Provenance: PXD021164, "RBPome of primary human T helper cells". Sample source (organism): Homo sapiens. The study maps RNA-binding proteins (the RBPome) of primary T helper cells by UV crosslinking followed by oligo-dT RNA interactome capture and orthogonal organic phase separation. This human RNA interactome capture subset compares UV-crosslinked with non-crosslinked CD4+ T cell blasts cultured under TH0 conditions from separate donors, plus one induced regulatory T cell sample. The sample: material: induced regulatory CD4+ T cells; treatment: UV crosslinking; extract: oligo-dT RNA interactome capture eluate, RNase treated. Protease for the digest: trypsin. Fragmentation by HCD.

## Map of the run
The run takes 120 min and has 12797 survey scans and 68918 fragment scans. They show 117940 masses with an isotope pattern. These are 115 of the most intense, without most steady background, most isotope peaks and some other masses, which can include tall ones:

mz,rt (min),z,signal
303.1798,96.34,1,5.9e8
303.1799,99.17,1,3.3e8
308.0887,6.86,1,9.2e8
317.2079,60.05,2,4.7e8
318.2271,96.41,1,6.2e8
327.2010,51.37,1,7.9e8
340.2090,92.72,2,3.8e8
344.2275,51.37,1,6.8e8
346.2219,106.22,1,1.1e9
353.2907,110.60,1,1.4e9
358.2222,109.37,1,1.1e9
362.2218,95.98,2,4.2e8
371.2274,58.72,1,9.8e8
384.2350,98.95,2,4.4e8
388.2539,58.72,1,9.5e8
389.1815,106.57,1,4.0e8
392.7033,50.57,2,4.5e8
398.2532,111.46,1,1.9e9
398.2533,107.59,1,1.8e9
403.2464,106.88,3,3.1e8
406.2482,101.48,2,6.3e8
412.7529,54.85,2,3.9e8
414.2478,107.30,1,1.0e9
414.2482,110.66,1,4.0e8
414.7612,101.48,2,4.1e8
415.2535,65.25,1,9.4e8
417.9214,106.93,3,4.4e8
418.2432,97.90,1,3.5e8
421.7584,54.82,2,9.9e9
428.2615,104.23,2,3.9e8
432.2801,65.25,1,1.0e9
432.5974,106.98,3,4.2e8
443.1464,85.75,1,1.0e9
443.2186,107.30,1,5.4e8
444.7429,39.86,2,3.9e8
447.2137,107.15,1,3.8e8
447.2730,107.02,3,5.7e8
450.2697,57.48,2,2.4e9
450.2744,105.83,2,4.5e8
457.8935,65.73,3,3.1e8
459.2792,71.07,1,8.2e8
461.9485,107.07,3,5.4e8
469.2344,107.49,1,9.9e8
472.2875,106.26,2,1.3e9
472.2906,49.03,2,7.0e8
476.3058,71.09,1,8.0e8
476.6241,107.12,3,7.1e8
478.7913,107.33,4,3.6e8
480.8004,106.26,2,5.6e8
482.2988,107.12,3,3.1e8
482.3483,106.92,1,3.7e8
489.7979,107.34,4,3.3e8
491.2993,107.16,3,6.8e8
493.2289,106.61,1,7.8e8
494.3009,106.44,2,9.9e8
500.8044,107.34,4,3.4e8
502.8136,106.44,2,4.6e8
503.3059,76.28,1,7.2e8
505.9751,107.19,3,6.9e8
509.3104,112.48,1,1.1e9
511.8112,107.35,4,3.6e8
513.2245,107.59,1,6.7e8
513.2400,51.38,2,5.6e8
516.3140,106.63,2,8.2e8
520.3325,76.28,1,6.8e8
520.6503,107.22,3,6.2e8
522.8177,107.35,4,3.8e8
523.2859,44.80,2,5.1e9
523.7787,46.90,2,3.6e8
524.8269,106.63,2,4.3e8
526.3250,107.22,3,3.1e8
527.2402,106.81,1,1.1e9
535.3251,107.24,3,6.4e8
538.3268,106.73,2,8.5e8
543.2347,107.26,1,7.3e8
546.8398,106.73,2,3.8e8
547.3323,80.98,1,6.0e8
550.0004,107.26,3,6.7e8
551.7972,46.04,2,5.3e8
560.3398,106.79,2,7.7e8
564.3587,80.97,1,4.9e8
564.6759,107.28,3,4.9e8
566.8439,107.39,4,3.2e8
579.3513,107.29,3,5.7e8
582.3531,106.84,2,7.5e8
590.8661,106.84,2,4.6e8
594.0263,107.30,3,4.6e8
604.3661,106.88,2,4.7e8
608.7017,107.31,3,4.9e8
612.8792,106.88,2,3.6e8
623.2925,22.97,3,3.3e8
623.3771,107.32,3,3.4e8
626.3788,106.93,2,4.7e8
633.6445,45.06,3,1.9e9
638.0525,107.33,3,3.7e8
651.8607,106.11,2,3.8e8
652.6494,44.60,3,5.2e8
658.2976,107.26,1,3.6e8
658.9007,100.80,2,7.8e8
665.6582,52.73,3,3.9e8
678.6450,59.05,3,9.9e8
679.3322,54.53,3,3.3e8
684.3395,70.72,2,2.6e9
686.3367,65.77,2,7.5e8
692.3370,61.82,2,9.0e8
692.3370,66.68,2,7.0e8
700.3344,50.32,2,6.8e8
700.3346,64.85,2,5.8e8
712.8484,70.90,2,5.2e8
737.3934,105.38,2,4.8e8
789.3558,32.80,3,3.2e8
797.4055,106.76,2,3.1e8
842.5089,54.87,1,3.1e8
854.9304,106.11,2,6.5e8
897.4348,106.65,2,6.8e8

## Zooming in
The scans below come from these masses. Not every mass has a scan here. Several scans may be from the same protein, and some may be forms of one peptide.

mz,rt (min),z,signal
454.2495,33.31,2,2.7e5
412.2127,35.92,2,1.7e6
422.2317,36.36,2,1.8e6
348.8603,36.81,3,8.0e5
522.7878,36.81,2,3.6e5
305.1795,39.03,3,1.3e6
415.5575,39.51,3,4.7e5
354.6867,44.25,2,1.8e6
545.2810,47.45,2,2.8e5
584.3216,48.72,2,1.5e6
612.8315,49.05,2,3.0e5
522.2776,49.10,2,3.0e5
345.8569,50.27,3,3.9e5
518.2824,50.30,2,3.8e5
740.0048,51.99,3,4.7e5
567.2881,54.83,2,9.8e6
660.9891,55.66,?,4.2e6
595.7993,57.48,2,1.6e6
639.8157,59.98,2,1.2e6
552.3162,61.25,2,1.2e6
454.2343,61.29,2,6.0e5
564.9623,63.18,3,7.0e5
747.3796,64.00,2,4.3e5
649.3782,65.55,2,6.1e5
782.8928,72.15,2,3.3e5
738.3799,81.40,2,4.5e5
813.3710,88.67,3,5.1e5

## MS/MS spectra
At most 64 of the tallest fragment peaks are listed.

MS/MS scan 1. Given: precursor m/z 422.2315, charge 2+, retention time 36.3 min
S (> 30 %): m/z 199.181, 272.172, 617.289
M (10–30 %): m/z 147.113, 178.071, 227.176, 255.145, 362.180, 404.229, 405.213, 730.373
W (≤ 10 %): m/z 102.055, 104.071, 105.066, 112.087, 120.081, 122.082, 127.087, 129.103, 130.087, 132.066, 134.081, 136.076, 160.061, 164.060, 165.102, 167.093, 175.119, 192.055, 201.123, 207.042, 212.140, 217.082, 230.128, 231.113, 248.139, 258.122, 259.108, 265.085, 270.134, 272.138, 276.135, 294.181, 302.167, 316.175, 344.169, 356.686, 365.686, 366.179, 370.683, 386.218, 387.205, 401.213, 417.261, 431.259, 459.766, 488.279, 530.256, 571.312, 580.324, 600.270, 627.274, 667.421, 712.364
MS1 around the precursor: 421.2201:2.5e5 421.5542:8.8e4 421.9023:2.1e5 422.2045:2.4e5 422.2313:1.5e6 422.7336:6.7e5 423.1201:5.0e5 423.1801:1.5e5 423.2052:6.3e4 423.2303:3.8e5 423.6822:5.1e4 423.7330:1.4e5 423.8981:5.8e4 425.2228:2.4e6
Matched peaks: y1 +R 175.119 | y2 +P 272.172 | y3 +E 401.213 | y4 +E 530.256 | y5 +S 617.289 | y6 +L 730.373 | y6 2+ 365.686 | b2 +IL 227.176 | y2-NH3 255.145 | y6-H2O 712.364 | y6-H2O 2+ 356.686 | a2 199.181 | internal LS 201.123 | internal SE 217.082 | imm E 102.055 | imm R-NH3 112.087
Proposed sequence: ILSEEPR [confident, 99%]

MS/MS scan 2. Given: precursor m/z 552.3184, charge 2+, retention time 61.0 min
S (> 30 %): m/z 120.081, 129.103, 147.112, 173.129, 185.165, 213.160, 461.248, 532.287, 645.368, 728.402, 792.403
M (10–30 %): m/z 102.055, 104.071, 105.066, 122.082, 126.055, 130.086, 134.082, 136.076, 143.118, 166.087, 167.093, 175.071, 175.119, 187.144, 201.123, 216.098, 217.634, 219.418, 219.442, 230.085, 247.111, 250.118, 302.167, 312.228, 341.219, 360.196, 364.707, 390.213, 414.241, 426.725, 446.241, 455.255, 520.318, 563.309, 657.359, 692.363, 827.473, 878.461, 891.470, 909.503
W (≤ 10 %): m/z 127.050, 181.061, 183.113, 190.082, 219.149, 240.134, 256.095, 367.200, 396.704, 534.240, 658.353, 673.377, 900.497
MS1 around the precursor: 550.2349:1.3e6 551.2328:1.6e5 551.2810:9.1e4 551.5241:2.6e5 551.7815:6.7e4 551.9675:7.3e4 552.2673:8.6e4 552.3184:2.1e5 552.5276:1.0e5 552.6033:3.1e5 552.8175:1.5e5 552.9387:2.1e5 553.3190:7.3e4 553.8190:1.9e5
Matched peaks: y1 +R 175.119 | y3 +QS 390.213 | y4 +A 461.248 | y5 +A 532.287 | y6 +L 645.368 | y7 +M(+15.99) 792.403 | y7 2+ 396.704 | y8 +V 891.470 | y8 2+ 446.241 | b2 +VL 213.160 | b3 +V 312.228 | y7-CH4SO 728.402 | y7-CH4SO 2+ 364.707 | y8-CH4SO 827.473 | y8-CH4SO 2+ 414.241 | a2 185.165 | precursor-CH4SO 2+ 520.318 | internal LVM(+15.99) 360.196
Proposed sequence: VLVM(+15.99)LAAQSR [fairly confident, 90%]

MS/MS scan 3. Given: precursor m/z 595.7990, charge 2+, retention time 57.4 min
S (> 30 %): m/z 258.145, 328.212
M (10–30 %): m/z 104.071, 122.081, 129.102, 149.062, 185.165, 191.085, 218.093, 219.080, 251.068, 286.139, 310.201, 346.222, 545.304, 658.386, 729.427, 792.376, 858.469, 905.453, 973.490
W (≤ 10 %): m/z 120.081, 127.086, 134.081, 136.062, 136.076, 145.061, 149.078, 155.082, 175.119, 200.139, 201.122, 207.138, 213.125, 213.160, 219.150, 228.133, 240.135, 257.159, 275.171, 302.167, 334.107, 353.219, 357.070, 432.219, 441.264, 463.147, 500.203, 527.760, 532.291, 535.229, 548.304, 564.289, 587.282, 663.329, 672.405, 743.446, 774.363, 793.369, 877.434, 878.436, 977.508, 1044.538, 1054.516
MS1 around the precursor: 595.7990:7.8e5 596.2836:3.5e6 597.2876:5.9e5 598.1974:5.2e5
Matched peaks: y2 +QK 275.171 | y5 +SSV 548.304 | y6 +D 663.329 | y7 +E 792.376 | y8 +I 905.453 | b2 +(+57.02)-DL 286.139 | y1-H2O 129.102 | y2-H2O 257.159 | y7-H2O 774.363 | a1 145.061 | a2 258.145 | precursor-NH3 2+ 587.282
Proposed sequence: (+57.02)-DLIEDSSVQK [tentative, 55%]; alternatively D(+57.02)LIEDSSVQK [doubtful, 15%]; alternatively anything else [doubtful, 30%]
The site of the modification is ambiguous.

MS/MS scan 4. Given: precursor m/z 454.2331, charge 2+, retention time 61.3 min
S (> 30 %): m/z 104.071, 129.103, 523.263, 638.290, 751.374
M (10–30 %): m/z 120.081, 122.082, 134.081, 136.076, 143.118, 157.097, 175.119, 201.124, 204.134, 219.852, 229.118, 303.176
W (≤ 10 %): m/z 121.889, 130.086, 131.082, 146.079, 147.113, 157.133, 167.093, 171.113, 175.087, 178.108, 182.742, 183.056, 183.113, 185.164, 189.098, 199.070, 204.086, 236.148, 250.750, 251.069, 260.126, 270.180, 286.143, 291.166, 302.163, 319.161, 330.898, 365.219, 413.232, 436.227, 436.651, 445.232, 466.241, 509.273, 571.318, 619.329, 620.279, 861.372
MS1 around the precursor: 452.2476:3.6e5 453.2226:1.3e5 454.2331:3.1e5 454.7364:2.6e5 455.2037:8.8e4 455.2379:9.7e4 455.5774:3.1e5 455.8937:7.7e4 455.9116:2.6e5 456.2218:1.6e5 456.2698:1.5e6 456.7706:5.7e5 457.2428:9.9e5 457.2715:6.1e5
Matched peaks: y1 +R 175.119 | y3 +GA 303.176 | y4 +Y 466.241 | y5 +G 523.263 | y6 +D 638.290 | y7 +L 751.374 | b2 +GV 157.097 | b3 +L 270.180 | y6-H2O 620.279 | a2 129.103 | precursor-H2O 2+ 445.232 | internal LD-CO 201.124 | internal LD 229.118 | imm Y 136.076
Proposed sequence: GVLDGYGAR [confident, 99%]

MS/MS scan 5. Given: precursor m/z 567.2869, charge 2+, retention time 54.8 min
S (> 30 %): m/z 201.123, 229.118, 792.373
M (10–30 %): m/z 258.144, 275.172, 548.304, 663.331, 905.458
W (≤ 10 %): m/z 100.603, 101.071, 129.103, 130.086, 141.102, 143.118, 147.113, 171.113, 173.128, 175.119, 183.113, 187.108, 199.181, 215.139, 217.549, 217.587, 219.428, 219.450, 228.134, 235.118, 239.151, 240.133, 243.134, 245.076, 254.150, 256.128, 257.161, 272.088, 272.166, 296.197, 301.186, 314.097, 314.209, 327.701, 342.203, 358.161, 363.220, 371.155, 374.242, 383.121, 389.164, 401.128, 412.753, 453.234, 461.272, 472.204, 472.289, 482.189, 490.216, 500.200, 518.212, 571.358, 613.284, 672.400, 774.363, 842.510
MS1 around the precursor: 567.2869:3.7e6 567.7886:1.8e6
Matched peaks: y1 +K 147.113 | y2 +Q 275.172 | y3 +V 374.242 | y4 +S 461.272 | y5 +S 548.304 | y6 +D 663.331 | y7 +E 792.373 | y8 +I 905.458 | y8 2+ 453.234 | b2 +DL 229.118 | b3 +I 342.203 | y1-H2O 129.103 | y1-NH3 130.086 | y2-H2O 257.161 | y2-NH3 258.144 | y7-H2O 774.363 | a2 201.123 | a3 314.209 | internal SV 187.108 | internal IE-CO 215.139 | internal VQ 228.134 | internal IE 243.134 | internal ED 245.076 | internal IED 358.161 | internal DSSV 389.164 | imm Q 101.071
Proposed sequence: DLIEDSSVQK [confident, 99%]

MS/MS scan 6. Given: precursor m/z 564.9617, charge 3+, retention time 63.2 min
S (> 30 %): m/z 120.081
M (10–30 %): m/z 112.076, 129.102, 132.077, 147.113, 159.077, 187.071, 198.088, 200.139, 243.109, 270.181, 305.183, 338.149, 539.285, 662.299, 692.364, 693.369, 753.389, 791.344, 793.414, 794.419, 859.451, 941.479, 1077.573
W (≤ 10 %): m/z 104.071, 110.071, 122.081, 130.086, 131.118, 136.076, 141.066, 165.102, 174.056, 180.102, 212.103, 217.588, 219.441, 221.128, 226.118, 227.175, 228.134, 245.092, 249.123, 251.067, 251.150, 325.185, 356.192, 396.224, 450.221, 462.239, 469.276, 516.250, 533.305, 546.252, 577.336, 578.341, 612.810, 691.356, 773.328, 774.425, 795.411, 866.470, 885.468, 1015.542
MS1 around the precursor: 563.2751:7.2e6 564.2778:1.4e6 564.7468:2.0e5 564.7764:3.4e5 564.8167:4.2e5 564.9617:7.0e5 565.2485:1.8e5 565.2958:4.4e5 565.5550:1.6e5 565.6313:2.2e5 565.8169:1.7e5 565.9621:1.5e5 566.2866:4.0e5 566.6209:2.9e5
Matched peaks: y1 +K 147.113 | y5 533.305 | y7 +GY 753.389 | y8 +I 866.470 | y10 +PN 1077.573 | y10 2+ 539.285 | y11 2+ +M(+15.99) 612.810 | b2 +(+57.02)-GQ 243.109 | b3 +I 356.192 | b4 +L 469.276 | y1-H2O 129.102 | y1-NH3 130.086 | imm Y 136.076
Proposed sequence: (+57.02)-GQILM(+15.99)PNIGYGSNKK [leaning, 70%]; alternatively anything else [doubtful, 30%]

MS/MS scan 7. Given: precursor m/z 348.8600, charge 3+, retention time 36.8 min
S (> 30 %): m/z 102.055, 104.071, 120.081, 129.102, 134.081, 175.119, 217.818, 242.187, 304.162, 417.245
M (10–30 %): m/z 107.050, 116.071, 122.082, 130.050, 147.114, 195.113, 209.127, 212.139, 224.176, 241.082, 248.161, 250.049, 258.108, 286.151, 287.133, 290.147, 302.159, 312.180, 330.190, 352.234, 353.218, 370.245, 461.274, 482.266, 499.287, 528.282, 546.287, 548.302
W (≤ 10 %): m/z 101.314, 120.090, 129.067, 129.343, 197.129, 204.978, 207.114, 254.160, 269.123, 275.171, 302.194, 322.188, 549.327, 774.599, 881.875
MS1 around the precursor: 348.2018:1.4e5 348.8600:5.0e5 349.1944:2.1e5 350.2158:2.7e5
Matched peaks: y1 +R 175.119 | y2 +E 304.162 | y3 +L 417.245 | y3 2+ 209.127 | y4 +E 546.287 | b2 +KL 242.187 | b3 +Q 370.245 | b4 +E 499.287 | y2-H2O 286.151 | y2-NH3 287.133 | y4-H2O 528.282 | b2-H2O 224.176 | b3-H2O 352.234 | b3-NH3 353.218 | b4-NH3 482.266 | imm E 102.055
Proposed sequence: KLQEELER [confident, 99%]

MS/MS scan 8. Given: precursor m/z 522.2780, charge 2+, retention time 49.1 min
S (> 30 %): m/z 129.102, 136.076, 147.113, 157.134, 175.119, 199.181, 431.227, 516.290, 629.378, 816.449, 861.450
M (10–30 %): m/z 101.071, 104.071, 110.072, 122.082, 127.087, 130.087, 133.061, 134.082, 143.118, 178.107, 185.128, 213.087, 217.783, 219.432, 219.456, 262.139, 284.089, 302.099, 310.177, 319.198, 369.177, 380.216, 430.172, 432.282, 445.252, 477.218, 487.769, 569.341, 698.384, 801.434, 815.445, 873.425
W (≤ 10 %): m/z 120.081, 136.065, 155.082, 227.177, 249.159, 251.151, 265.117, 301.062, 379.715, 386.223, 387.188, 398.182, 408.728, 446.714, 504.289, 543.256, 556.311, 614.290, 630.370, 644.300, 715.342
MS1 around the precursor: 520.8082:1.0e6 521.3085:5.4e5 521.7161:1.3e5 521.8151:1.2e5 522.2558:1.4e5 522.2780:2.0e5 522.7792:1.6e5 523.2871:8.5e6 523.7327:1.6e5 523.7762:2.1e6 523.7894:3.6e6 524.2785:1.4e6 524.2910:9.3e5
Matched peaks: y1 +R 175.119 | y4 +AQA 445.252 | y5 +A 516.290 | y6 +I 629.378 | b3 +EGD 302.099 | b3-H2O 284.089 | imm Q 101.071
Proposed sequence: EGDLIAAQAR [fairly confident, 85%]; alternatively anything else [doubtful, 15%]

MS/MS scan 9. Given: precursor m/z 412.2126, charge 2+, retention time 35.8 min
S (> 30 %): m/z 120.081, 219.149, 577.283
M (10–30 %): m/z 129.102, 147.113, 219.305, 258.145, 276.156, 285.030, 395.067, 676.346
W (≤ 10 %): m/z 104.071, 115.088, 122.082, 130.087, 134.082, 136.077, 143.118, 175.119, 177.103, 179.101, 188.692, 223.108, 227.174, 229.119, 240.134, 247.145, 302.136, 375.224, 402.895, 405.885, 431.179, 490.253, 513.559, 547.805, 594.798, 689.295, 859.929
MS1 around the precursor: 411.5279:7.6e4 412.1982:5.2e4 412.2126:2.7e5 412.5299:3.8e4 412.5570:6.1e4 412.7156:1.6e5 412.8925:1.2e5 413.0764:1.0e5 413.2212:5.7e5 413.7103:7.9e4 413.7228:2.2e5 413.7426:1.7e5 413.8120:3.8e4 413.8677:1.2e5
Matched peaks: y1 +K 147.113 | y2 +E 276.156 | y3 +V 375.224 | y4 +D 490.253 | y5 +S 577.283 | y6 +V 676.346 | b2 +FV 247.145 | y1-H2O 129.102 | y1-NH3 130.087 | y2-H2O 258.145 | a2 219.149 | internal VE 229.119 | internal VSD 302.136 | internal SDVE 431.179 | imm F 120.081
Proposed sequence: FVSDVEK [confident, 99%]

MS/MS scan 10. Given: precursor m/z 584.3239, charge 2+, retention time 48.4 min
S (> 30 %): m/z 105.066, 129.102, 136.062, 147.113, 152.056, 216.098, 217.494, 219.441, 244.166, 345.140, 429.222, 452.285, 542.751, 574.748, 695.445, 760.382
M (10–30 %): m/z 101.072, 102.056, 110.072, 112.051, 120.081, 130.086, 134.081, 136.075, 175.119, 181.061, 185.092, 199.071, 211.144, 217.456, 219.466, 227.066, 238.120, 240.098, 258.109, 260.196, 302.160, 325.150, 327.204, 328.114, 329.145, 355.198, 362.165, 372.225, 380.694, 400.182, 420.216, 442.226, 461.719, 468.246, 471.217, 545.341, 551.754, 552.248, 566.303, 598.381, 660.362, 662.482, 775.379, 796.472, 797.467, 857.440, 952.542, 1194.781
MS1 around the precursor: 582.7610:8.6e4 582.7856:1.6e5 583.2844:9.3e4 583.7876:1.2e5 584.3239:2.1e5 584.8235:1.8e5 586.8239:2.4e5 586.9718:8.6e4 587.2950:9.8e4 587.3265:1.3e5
Matched peaks: y1 +K 147.113 | y2 +P 244.166 | y3 +Q 372.225 | y6 +PLL 695.445 | y8 +EQ 952.542 | b2 +SQ 216.098 | b3 +E 345.140 | y1-H2O 129.102 | y1-NH3 130.086 | y3-NH3 355.198 | b2-NH3 199.071 | b3-NH3 328.114 | internal QPLL 452.285 | internal EQPL 468.246 | imm Q 101.072 | imm E 102.056
Proposed sequence: SQEQPLLQPK [confident, 99%]

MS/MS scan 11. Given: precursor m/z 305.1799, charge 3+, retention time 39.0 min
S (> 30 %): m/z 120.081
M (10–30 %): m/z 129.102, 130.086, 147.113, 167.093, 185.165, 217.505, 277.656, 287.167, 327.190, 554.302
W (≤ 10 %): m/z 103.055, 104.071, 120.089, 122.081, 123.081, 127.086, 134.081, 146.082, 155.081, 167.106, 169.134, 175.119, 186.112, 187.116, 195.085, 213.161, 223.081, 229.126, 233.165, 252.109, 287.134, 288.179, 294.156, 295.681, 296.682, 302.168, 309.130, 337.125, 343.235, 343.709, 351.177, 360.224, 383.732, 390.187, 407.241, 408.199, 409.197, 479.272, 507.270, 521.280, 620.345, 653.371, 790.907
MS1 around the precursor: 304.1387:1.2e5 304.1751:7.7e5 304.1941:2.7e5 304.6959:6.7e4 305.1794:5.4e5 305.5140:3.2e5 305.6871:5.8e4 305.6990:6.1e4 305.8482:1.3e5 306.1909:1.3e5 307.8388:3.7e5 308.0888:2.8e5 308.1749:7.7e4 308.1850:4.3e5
Matched peaks: y1 +K 147.113 | y5 653.371 | y5 2+ 327.190 | y6 2+ +L 383.732 | b3 +FLV 360.224 | b4 +H(+57.02) 554.302 | b4 2+ 277.656 | y1-H2O 129.102 | y1-NH3 130.086 | a2 233.165 | internal LV-CO 185.165 | internal LV 213.161 | internal VH(+57.02) 294.156 | internal H(+57.02)N 309.130 | internal LVH(+57.02) 407.241 | internal VH(+57.02)N 408.199 | internal VH(+57.02)NV 507.270 | internal LVH(+57.02)N 521.280 | imm F 120.081
Proposed sequence: FLVH(+57.02)NVK [leaning, 75%]; alternatively anything else [doubtful, 25%]

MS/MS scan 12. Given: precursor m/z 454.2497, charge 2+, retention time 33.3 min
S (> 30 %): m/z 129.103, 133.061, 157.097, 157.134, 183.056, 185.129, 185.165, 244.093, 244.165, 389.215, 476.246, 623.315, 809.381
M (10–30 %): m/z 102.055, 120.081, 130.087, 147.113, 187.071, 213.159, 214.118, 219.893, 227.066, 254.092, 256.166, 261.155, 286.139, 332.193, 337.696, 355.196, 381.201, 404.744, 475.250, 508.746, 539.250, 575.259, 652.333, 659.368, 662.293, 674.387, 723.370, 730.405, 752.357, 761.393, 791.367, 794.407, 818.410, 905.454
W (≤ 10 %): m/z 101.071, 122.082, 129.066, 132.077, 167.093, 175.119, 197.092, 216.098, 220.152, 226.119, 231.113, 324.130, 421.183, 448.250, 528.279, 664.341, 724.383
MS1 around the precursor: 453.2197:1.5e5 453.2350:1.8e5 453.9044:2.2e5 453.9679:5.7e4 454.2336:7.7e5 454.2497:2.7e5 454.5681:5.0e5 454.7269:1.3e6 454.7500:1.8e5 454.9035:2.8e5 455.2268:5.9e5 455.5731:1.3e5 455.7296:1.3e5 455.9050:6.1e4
Matched peaks: y1 +K 147.113 | y5 539.250 | y6 +I 652.333 | y7 +A 723.370 | y8 +A 794.407 | b2 +IA 185.129 | b3 +A 256.166 | b8 761.393 | y1-H2O 129.103 | y1-NH3 130.087 | y5-CH4SO 475.250 | y7-CH4SO 659.368 | y8-CH4SO 730.405 | a2 157.134
Proposed sequence: IAAISM(+15.99)ASK [confident, 99%]

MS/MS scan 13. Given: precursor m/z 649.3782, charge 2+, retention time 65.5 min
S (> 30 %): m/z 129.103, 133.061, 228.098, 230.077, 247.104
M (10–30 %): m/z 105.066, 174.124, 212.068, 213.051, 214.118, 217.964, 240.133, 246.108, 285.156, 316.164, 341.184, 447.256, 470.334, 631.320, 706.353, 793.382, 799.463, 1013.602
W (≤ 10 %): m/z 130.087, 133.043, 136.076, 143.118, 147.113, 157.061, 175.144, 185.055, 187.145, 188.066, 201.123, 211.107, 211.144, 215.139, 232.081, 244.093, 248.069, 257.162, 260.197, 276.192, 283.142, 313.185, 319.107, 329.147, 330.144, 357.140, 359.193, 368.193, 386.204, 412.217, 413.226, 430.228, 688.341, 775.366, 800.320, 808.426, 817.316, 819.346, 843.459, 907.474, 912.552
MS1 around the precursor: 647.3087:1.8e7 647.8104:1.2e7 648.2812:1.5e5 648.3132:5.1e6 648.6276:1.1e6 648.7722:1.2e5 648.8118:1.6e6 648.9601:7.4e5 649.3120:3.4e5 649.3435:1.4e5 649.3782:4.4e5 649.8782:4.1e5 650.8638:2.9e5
Matched peaks: y1 +K 147.113 | y2 +L 260.197 | y4 +PL 470.334 | y7 +SNQ 799.463 | y8 +L 912.552 | y9 +T 1013.602 | b2 +(+57.02)-VQ 285.156 | b3 +T 386.204 | y1-NH3 130.087 | b3-H2O 368.193 | b8-H2O 907.474 | a1 129.103 | a2 257.162 | internal QTLS 430.228
Proposed sequence: (+57.02)-VQTLSNQPLLK [leaning, 75%]; alternatively anything else [doubtful, 25%]

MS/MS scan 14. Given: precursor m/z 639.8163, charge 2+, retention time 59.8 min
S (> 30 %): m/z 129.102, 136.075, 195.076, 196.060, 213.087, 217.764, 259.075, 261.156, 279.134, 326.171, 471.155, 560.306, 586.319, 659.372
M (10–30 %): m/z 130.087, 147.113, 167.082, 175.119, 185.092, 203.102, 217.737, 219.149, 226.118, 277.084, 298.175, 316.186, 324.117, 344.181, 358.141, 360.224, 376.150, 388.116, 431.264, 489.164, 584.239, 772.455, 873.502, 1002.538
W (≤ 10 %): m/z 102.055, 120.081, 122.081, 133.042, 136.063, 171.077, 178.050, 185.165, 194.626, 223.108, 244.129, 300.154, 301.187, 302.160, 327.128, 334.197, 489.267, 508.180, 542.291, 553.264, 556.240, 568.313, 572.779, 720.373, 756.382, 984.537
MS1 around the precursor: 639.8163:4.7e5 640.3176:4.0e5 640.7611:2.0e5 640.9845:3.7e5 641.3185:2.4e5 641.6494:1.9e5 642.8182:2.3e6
Matched peaks: y1 +K 147.113 | y2 +N 261.156 | y3 +V 360.224 | y4 +A 431.264 | y5 +E 560.306 | y6 +V 659.372 | y7 +L 772.455 | y8 +T 873.502 | y9 +E 1002.538 | b2 +EM(+15.99) 277.084 | y1-H2O 129.102 | y1-NH3 130.087 | y2-NH3 244.129 | y5-H2O 542.291 | y9-H2O 984.537 | b2-CH4SO 213.087 | b2-H2O 259.075 | b3-H2O 388.116 | b4-H2O 489.164 | a1 102.055 | internal VEA 300.154 | internal ETL-H2O 326.171 | internal ETL 344.181
Proposed sequence: EM(+15.99)ETLVEAVNK [confident, 99%]

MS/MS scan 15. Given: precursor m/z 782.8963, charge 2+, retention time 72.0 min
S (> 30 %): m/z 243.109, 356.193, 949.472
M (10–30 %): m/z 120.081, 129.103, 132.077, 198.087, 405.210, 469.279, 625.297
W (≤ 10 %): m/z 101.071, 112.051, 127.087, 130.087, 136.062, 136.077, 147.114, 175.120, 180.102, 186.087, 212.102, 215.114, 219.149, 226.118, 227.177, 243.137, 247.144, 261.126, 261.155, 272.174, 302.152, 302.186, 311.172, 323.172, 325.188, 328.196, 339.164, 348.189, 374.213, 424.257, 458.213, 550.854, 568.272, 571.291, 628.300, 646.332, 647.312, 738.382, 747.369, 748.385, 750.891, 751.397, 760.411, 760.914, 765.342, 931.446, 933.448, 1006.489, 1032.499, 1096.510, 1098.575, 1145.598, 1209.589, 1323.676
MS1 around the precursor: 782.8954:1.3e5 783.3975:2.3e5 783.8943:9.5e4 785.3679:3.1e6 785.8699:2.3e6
Matched peaks: y1 +K 147.114 | y2 +N 261.155 | y3 +S 348.189 | y4 +G 405.210 | y5 +Y 568.272 | y6 +G 625.297 | y7 +I 738.382 | y9 +PN 949.472 | y10 +M(+15.99) 1096.510 | y11 +L 1209.589 | b2 +(+57.02)-GQ 243.109 | b3 +I 356.193 | b4 +L 469.279 | y1-H2O 129.103 | y1-NH3 130.087 | y11-CH4SO 1145.598 | b3-NH3 339.164 | a2 215.114 | a3 328.196 | precursor-CH4SO 2+ 750.891 | internal PN 212.102 | internal IL 227.177 | internal LM(+15.99) 261.126 | internal PNI 325.188 | internal ILM(+15.99) 374.213 | imm Q 101.071 | imm Y 136.077 | precursor-CH4SO 2+ iso1 751.397
Proposed sequence: (+57.02)-GQILM(+15.99)PNIGYGSNK [leaning, 75%]; alternatively anything else [doubtful, 25%]

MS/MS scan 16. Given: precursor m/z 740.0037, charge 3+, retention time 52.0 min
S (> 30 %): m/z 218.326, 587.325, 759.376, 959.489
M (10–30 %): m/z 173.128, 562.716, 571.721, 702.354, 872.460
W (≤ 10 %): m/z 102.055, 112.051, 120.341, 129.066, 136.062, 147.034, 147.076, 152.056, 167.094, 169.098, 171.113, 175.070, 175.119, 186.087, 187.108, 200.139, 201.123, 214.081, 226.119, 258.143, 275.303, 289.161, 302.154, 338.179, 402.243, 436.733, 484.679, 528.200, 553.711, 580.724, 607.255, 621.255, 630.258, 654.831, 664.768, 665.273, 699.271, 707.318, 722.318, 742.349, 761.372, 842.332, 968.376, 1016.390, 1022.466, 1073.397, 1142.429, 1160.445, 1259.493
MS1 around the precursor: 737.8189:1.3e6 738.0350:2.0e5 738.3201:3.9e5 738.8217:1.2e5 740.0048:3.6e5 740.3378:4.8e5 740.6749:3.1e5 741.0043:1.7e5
Matched peaks: y1 +R 175.119 | y2 +N 289.161 | y3 +L 402.243 | y5 +GQ 587.325 | y6 +D 702.354 | y7 +G 759.376 | y8 +L 872.460 | y8 2+ 436.733 | y9 +S 959.489 | b2 +SS 175.070 | b7 699.271 | b10 +STE 1016.390 | b11 +G 1073.397 | b12 +S 1160.445 | b12 2+ 580.724 | b13 2+ +V 630.258 | y7-NH3 742.349 | b3-H2O 214.081 | b11-H2O 2+ 528.200 | b12-H2O 1142.429 | b12-H2O 2+ 571.721 | b13-H2O 2+ 621.255 | b14-H2O 2+ 664.768 | a2 147.076 | internal SV-H2O 169.098 | internal LG 171.113 | internal SL-CO 173.128 | internal GQ 186.087 | internal SV 187.108 | internal SL 201.123 | internal SLG 258.143 | imm E 102.055
Proposed sequence: SSGGSEH(+57.02)STEGSVSLGDGQLNR [tentative, 60%]; alternatively SSGGSE(+57.02)HSTEGSVSLGDGQLNR [doubtful, 10%]; alternatively anything else [doubtful, 30%]
The site of the modification is ambiguous.

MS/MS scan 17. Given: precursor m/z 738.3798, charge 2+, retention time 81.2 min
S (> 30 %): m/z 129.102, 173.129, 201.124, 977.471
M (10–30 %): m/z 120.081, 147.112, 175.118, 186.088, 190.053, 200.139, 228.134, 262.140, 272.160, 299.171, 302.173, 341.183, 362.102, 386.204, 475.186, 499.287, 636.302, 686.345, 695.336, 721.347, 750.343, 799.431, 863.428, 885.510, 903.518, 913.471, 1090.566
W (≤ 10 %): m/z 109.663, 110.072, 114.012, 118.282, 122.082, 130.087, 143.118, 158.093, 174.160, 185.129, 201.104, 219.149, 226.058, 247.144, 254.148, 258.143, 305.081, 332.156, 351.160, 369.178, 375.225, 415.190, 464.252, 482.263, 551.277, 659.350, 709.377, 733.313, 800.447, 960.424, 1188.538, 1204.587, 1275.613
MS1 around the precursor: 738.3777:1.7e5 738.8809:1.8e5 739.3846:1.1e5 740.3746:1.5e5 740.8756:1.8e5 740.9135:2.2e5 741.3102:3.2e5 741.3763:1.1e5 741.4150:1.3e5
Matched peaks: y1 +K 147.112 | y2 +D 262.140 | y3 +L 375.225 | y5 +NM(+15.99) 636.302 | y6 +N 750.343 | y7 +L 863.428 | y8 +N 977.471 | y9 +L 1090.566 | y10 +N 1204.587 | b2 +SL 201.124 | b3 +A 272.160 | b4 +N 386.204 | b5 +L 499.287 | y1-H2O 129.102 | y1-NH3 130.087 | y6-NH3 733.313 | y7-CH4SO 799.431 | y8-CH4SO 913.471 | y12-NH3 2+ 686.345 | b3-H2O 254.148 | b4-NH3 369.178 | b5-NH3 482.263 | b7-NH3 709.377 | a2 173.129 | internal AN-CO 158.093 | internal LA 185.129 | internal AN 186.088 | internal NL-CO 200.139 | internal NL 228.134 | internal LAN 299.171
Proposed sequence: SLANLNLNNM(+15.99)LDK [confident, 99%]

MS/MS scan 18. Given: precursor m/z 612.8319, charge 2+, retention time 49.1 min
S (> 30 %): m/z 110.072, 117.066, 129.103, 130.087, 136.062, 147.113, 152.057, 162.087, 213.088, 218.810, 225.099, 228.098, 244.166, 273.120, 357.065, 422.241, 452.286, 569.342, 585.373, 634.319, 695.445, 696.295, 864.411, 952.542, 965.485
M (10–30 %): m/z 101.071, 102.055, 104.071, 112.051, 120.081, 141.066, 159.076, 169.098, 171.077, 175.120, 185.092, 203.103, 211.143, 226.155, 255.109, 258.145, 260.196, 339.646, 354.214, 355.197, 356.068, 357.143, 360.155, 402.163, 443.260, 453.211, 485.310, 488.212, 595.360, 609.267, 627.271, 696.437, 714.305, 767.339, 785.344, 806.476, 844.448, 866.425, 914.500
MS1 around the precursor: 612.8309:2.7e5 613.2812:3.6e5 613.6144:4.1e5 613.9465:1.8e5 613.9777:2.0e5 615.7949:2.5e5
Relative to scan 10, this peptide measures about 57.02 Da heavier. Shared peaks include scan 10's y1, y2, y6 and y8. Moved by the same mass: that scan's b2 to 273.120, b3 to 402.163.
Matched peaks: y1 +K 147.113 | y2 +P 244.166 | y4 +LQ 485.310 | y6 +PL 695.445 | y8 +EQ 952.542 | b2 +(+57.02)-SQ 273.120 | b3 +E 402.163 | b5 +QP 627.271 | y1-H2O 129.103 | y1-NH3 130.087 | y2-H2O 226.155 | y3-H2O 354.214 | y3-NH3 355.197 | y7-NH3 806.476 | b2-H2O 255.109 | b5-H2O 609.267 | a1 117.066 | internal QPLL 452.286 | imm Q 101.071 | imm E 102.055
Proposed sequence: (+57.02)-SQEQPLLQPK [leaning, 75%]; alternatively anything else [doubtful, 25%]

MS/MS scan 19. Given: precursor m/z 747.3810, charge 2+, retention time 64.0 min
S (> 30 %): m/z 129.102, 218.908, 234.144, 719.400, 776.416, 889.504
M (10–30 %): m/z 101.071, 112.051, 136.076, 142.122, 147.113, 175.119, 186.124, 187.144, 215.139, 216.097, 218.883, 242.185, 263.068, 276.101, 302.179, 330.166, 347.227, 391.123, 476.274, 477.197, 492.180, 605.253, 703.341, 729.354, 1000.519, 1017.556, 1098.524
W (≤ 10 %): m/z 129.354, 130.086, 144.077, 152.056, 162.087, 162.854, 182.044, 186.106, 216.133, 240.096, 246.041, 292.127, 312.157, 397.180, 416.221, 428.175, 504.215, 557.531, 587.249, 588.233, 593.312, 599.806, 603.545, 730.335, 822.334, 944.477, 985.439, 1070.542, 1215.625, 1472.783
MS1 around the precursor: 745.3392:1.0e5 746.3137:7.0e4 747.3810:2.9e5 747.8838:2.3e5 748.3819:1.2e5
Matched peaks: y1 +K 147.113 | y2 +S 234.144 | y3 +I 347.227 | y4 +E 476.274 | y7 +GSV 719.400 | y8 +G 776.416 | y9 +L 889.504 | y10 +Q 1017.556 | b2 +IT 215.139 | b3 +D 330.166 | b4 +M(+15.99) 477.197 | b5 +Q 605.253 | y1-H2O 129.102 | y1-NH3 130.086 | y2-H2O 216.133 | y10-NH3 1000.519 | y12-CH4SO 1215.625 | b3-H2O 312.157 | b5-H2O 587.249 | b5-NH3 588.233 | a2 187.144 | internal DM(+15.99) 263.068 | internal M(+15.99)Q 276.101 | internal DM(+15.99)QL 504.215 | imm Q 101.071
Proposed sequence: ITDM(+15.99)QLGGSVEISK [confident, 99%]

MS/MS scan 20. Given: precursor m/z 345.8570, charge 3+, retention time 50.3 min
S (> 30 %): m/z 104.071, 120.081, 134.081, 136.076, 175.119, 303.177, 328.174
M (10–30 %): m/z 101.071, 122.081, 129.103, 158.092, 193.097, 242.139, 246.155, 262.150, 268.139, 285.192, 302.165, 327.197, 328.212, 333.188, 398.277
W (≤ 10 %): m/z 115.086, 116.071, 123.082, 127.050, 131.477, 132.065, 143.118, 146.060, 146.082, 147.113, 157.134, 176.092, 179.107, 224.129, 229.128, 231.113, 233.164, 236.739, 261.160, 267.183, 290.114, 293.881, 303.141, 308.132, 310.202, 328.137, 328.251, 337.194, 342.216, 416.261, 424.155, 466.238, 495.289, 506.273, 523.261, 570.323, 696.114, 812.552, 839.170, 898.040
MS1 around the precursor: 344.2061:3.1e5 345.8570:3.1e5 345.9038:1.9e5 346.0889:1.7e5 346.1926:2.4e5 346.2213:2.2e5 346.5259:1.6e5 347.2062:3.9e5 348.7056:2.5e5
Compared with scan 4, the neutral mass is about 128.10 Da heavier. The peaks in common include scan 4's y1, y3, y4 and y5. Moved by the same mass: that scan's b2 to 285.192 (b3 here), b3 to 398.277 (b4 here).
Matched peaks: y1 +R 175.119 | y2 +A 246.155 | y3 +G 303.177 | y4 +Y 466.238 | y5 +G 523.261 | b3 +KGV 285.192 | b4 +L 398.277 | b6 +DG 570.323 | y1-NH3 158.092 | y2-NH3 229.128 | b3-H2O 267.183 | b5-H2O 495.289 | imm Y 136.076
Proposed sequence: KGVLDGYGAR [confident, 99%]

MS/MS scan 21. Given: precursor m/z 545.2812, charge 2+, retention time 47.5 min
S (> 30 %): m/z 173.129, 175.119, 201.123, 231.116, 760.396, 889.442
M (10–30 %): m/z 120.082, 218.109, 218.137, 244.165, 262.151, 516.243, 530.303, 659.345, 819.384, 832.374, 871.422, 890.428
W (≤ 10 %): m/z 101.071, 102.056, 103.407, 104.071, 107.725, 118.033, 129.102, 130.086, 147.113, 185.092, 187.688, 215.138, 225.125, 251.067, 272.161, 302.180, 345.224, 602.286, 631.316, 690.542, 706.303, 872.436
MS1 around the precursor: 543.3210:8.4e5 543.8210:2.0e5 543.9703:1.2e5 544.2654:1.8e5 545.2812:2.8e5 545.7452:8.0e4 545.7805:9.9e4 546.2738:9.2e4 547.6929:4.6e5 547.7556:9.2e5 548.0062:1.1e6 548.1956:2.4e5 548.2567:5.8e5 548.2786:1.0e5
Matched peaks: y1 +R 175.119 | y3 +GL 345.224 | y5 +NA 530.303 | y6 +E 659.345 | y7 +T 760.396 | y8 +E 889.442 | b2 +SL 201.123 | y8-H2O 871.422 | a2 173.129 | imm E 102.056
Proposed sequence: SLETENAGLR [fairly confident, 95%]

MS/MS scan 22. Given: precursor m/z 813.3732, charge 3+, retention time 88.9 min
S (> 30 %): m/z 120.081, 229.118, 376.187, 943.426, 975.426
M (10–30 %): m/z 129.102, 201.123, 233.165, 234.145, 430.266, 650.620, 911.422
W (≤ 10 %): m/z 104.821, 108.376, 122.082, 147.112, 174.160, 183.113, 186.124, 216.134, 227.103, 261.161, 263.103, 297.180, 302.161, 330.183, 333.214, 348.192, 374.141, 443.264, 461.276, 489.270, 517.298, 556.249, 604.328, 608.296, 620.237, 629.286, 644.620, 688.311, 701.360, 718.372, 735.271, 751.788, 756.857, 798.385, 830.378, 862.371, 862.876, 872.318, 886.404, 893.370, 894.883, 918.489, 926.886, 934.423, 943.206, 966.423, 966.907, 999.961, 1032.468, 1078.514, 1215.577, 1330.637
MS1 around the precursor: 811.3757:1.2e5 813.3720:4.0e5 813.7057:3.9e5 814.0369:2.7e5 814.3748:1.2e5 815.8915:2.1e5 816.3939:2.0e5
Matched peaks: y1 +K 147.112 | y2 +S 234.145 | y3 +V 333.214 | y4 +P 430.266 | y5 +S 517.298 | y6 +S 604.328 | y7 +N 718.372 | y9 +SL 918.489 | y10 +C(+57.02) 1078.514 | y11 +H 1215.577 | y11 2+ 608.296 | y15 2+ 862.371 | y17 2+ +PE 975.426 | y18 3+ +L 688.311 | b2 +LD 229.118 | b3 +F 376.187 | b4 +L 489.270 | y1-H2O 129.102 | y2-H2O 216.134 | y15-CH4SO 2+ 830.378 | y17-CH4SO 2+ 943.426 | y17-H2O 2+ 966.423 | y17-NH3 2+ 966.907 | a2 201.123 | a3 348.192 | a4 461.276 | internal PE 227.103 | internal FL-CO 233.165 | internal FL 261.161 | internal DF 263.103 | internal PEM(+15.99)M(+15.99)V 620.237 | internal PEM(+15.99)M(+15.99)VD 735.271 | imm F 120.081 | y15 2+ iso1 862.876
Proposed sequence: LDFLPEM(+15.99)M(+15.99)VDHC(+57.02)SLNSSPVSK [confident, 99%]

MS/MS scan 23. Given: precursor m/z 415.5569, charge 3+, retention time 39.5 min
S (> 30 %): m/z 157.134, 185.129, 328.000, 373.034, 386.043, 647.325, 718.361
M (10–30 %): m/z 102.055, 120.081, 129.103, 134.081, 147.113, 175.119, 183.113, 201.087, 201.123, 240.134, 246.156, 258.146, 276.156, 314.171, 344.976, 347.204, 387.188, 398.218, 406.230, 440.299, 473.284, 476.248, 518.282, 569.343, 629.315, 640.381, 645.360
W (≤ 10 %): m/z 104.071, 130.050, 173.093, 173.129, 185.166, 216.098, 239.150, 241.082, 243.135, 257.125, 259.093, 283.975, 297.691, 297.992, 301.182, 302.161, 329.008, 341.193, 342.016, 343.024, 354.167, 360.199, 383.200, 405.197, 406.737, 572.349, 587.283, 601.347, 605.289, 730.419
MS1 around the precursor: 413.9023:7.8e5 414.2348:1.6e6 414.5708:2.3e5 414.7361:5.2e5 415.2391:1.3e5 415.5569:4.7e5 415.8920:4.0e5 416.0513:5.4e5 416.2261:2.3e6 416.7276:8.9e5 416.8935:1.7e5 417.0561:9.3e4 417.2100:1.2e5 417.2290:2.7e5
Matched peaks: y1 +R 175.119 | y2 +A 246.156 | y3 +T 347.204 | y4 +E 476.248 | y5 +E 605.289 | b4 440.299 | b5 +E 569.343 | b6 +A 640.381 | y5-H2O 587.283 | b2-NH3 239.150 | b2-NH3 2+ 120.081 | imm E 102.055
Proposed sequence: VRLAEAEETAR [fairly confident, 90%]

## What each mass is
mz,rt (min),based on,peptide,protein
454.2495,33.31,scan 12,IAAISM(+15.99)ASK,NFX1
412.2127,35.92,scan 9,FVSDVEK,NFX1
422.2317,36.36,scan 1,ILSEEPR,UNK
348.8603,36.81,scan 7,KLQEELER,UNK
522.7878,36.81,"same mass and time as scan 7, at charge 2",KLQEELER,UNK
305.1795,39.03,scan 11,FLVH(+57.02)NVK (uncertain),"RPL32, if the peptide is right"
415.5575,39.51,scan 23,VRLAEAEETAR,CCAR2
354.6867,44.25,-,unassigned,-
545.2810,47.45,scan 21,SLETENAGLR,LMNA
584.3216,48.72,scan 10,SQEQPLLQPK,UNK
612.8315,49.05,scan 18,(+57.02)-SQEQPLLQPK (uncertain),"UNK, if the peptide is right"
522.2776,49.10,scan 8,EGDLIAAQAR,LMNA
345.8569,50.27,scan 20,KGVLDGYGAR,NFX1
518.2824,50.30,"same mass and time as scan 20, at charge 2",KGVLDGYGAR,NFX1
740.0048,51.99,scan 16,SSGGSEH(+57.02)STEGSVSLGDGQLNR (uncertain),"LARP4, if the peptide is right"
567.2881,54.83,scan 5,DLIEDSSVQK,LARP4
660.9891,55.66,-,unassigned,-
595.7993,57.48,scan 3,(+57.02)-DLIEDSSVQK (uncertain),"LARP4, if the peptide is right"
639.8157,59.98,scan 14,EM(+15.99)ETLVEAVNK,NFX1
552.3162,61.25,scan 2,VLVM(+15.99)LAAQSR,TBRG4
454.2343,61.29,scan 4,GVLDGYGAR,NFX1
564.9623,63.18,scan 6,(+57.02)-GQILM(+15.99)PNIGYGSNKK (uncertain),"RPL32, if the peptide is right"
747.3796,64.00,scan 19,ITDM(+15.99)QLGGSVEISK,NFX1
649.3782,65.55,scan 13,(+57.02)-VQTLSNQPLLK (uncertain),"CCAR2, if the peptide is right"
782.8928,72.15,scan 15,(+57.02)-GQILM(+15.99)PNIGYGSNK (uncertain),"RPL32, if the peptide is right"
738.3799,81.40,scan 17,SLANLNLNNM(+15.99)LDK,ZFP36L2
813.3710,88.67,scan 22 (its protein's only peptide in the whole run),LDFLPEM(+15.99)M(+15.99)VDHC(+57.02)SLNSSPVSK,CELF1 (rests on one peptide)

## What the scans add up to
- Scans 1, 7 and 10: 3 peptides of RING finger protein unkempt homolog (UNK, Q9C0B0). These scans cover residues 199-205, 447-456 and 712-719 of its 810 residues. Scan 18 may belong here too.
- Scans 4, 9, 12, 14, 19 and 20: 6 peptides of Transcriptional repressor NF-X1 (NFX1, Q12986). These scans cover residues 225-234, 911-933 and 996-1013 of its 1120 residues.
- Scans 8 and 21: 2 peptides of Prelamin-A/C (LMNA, P02545). These scans cover residues 51-60 and 124-133 of its 664 residues.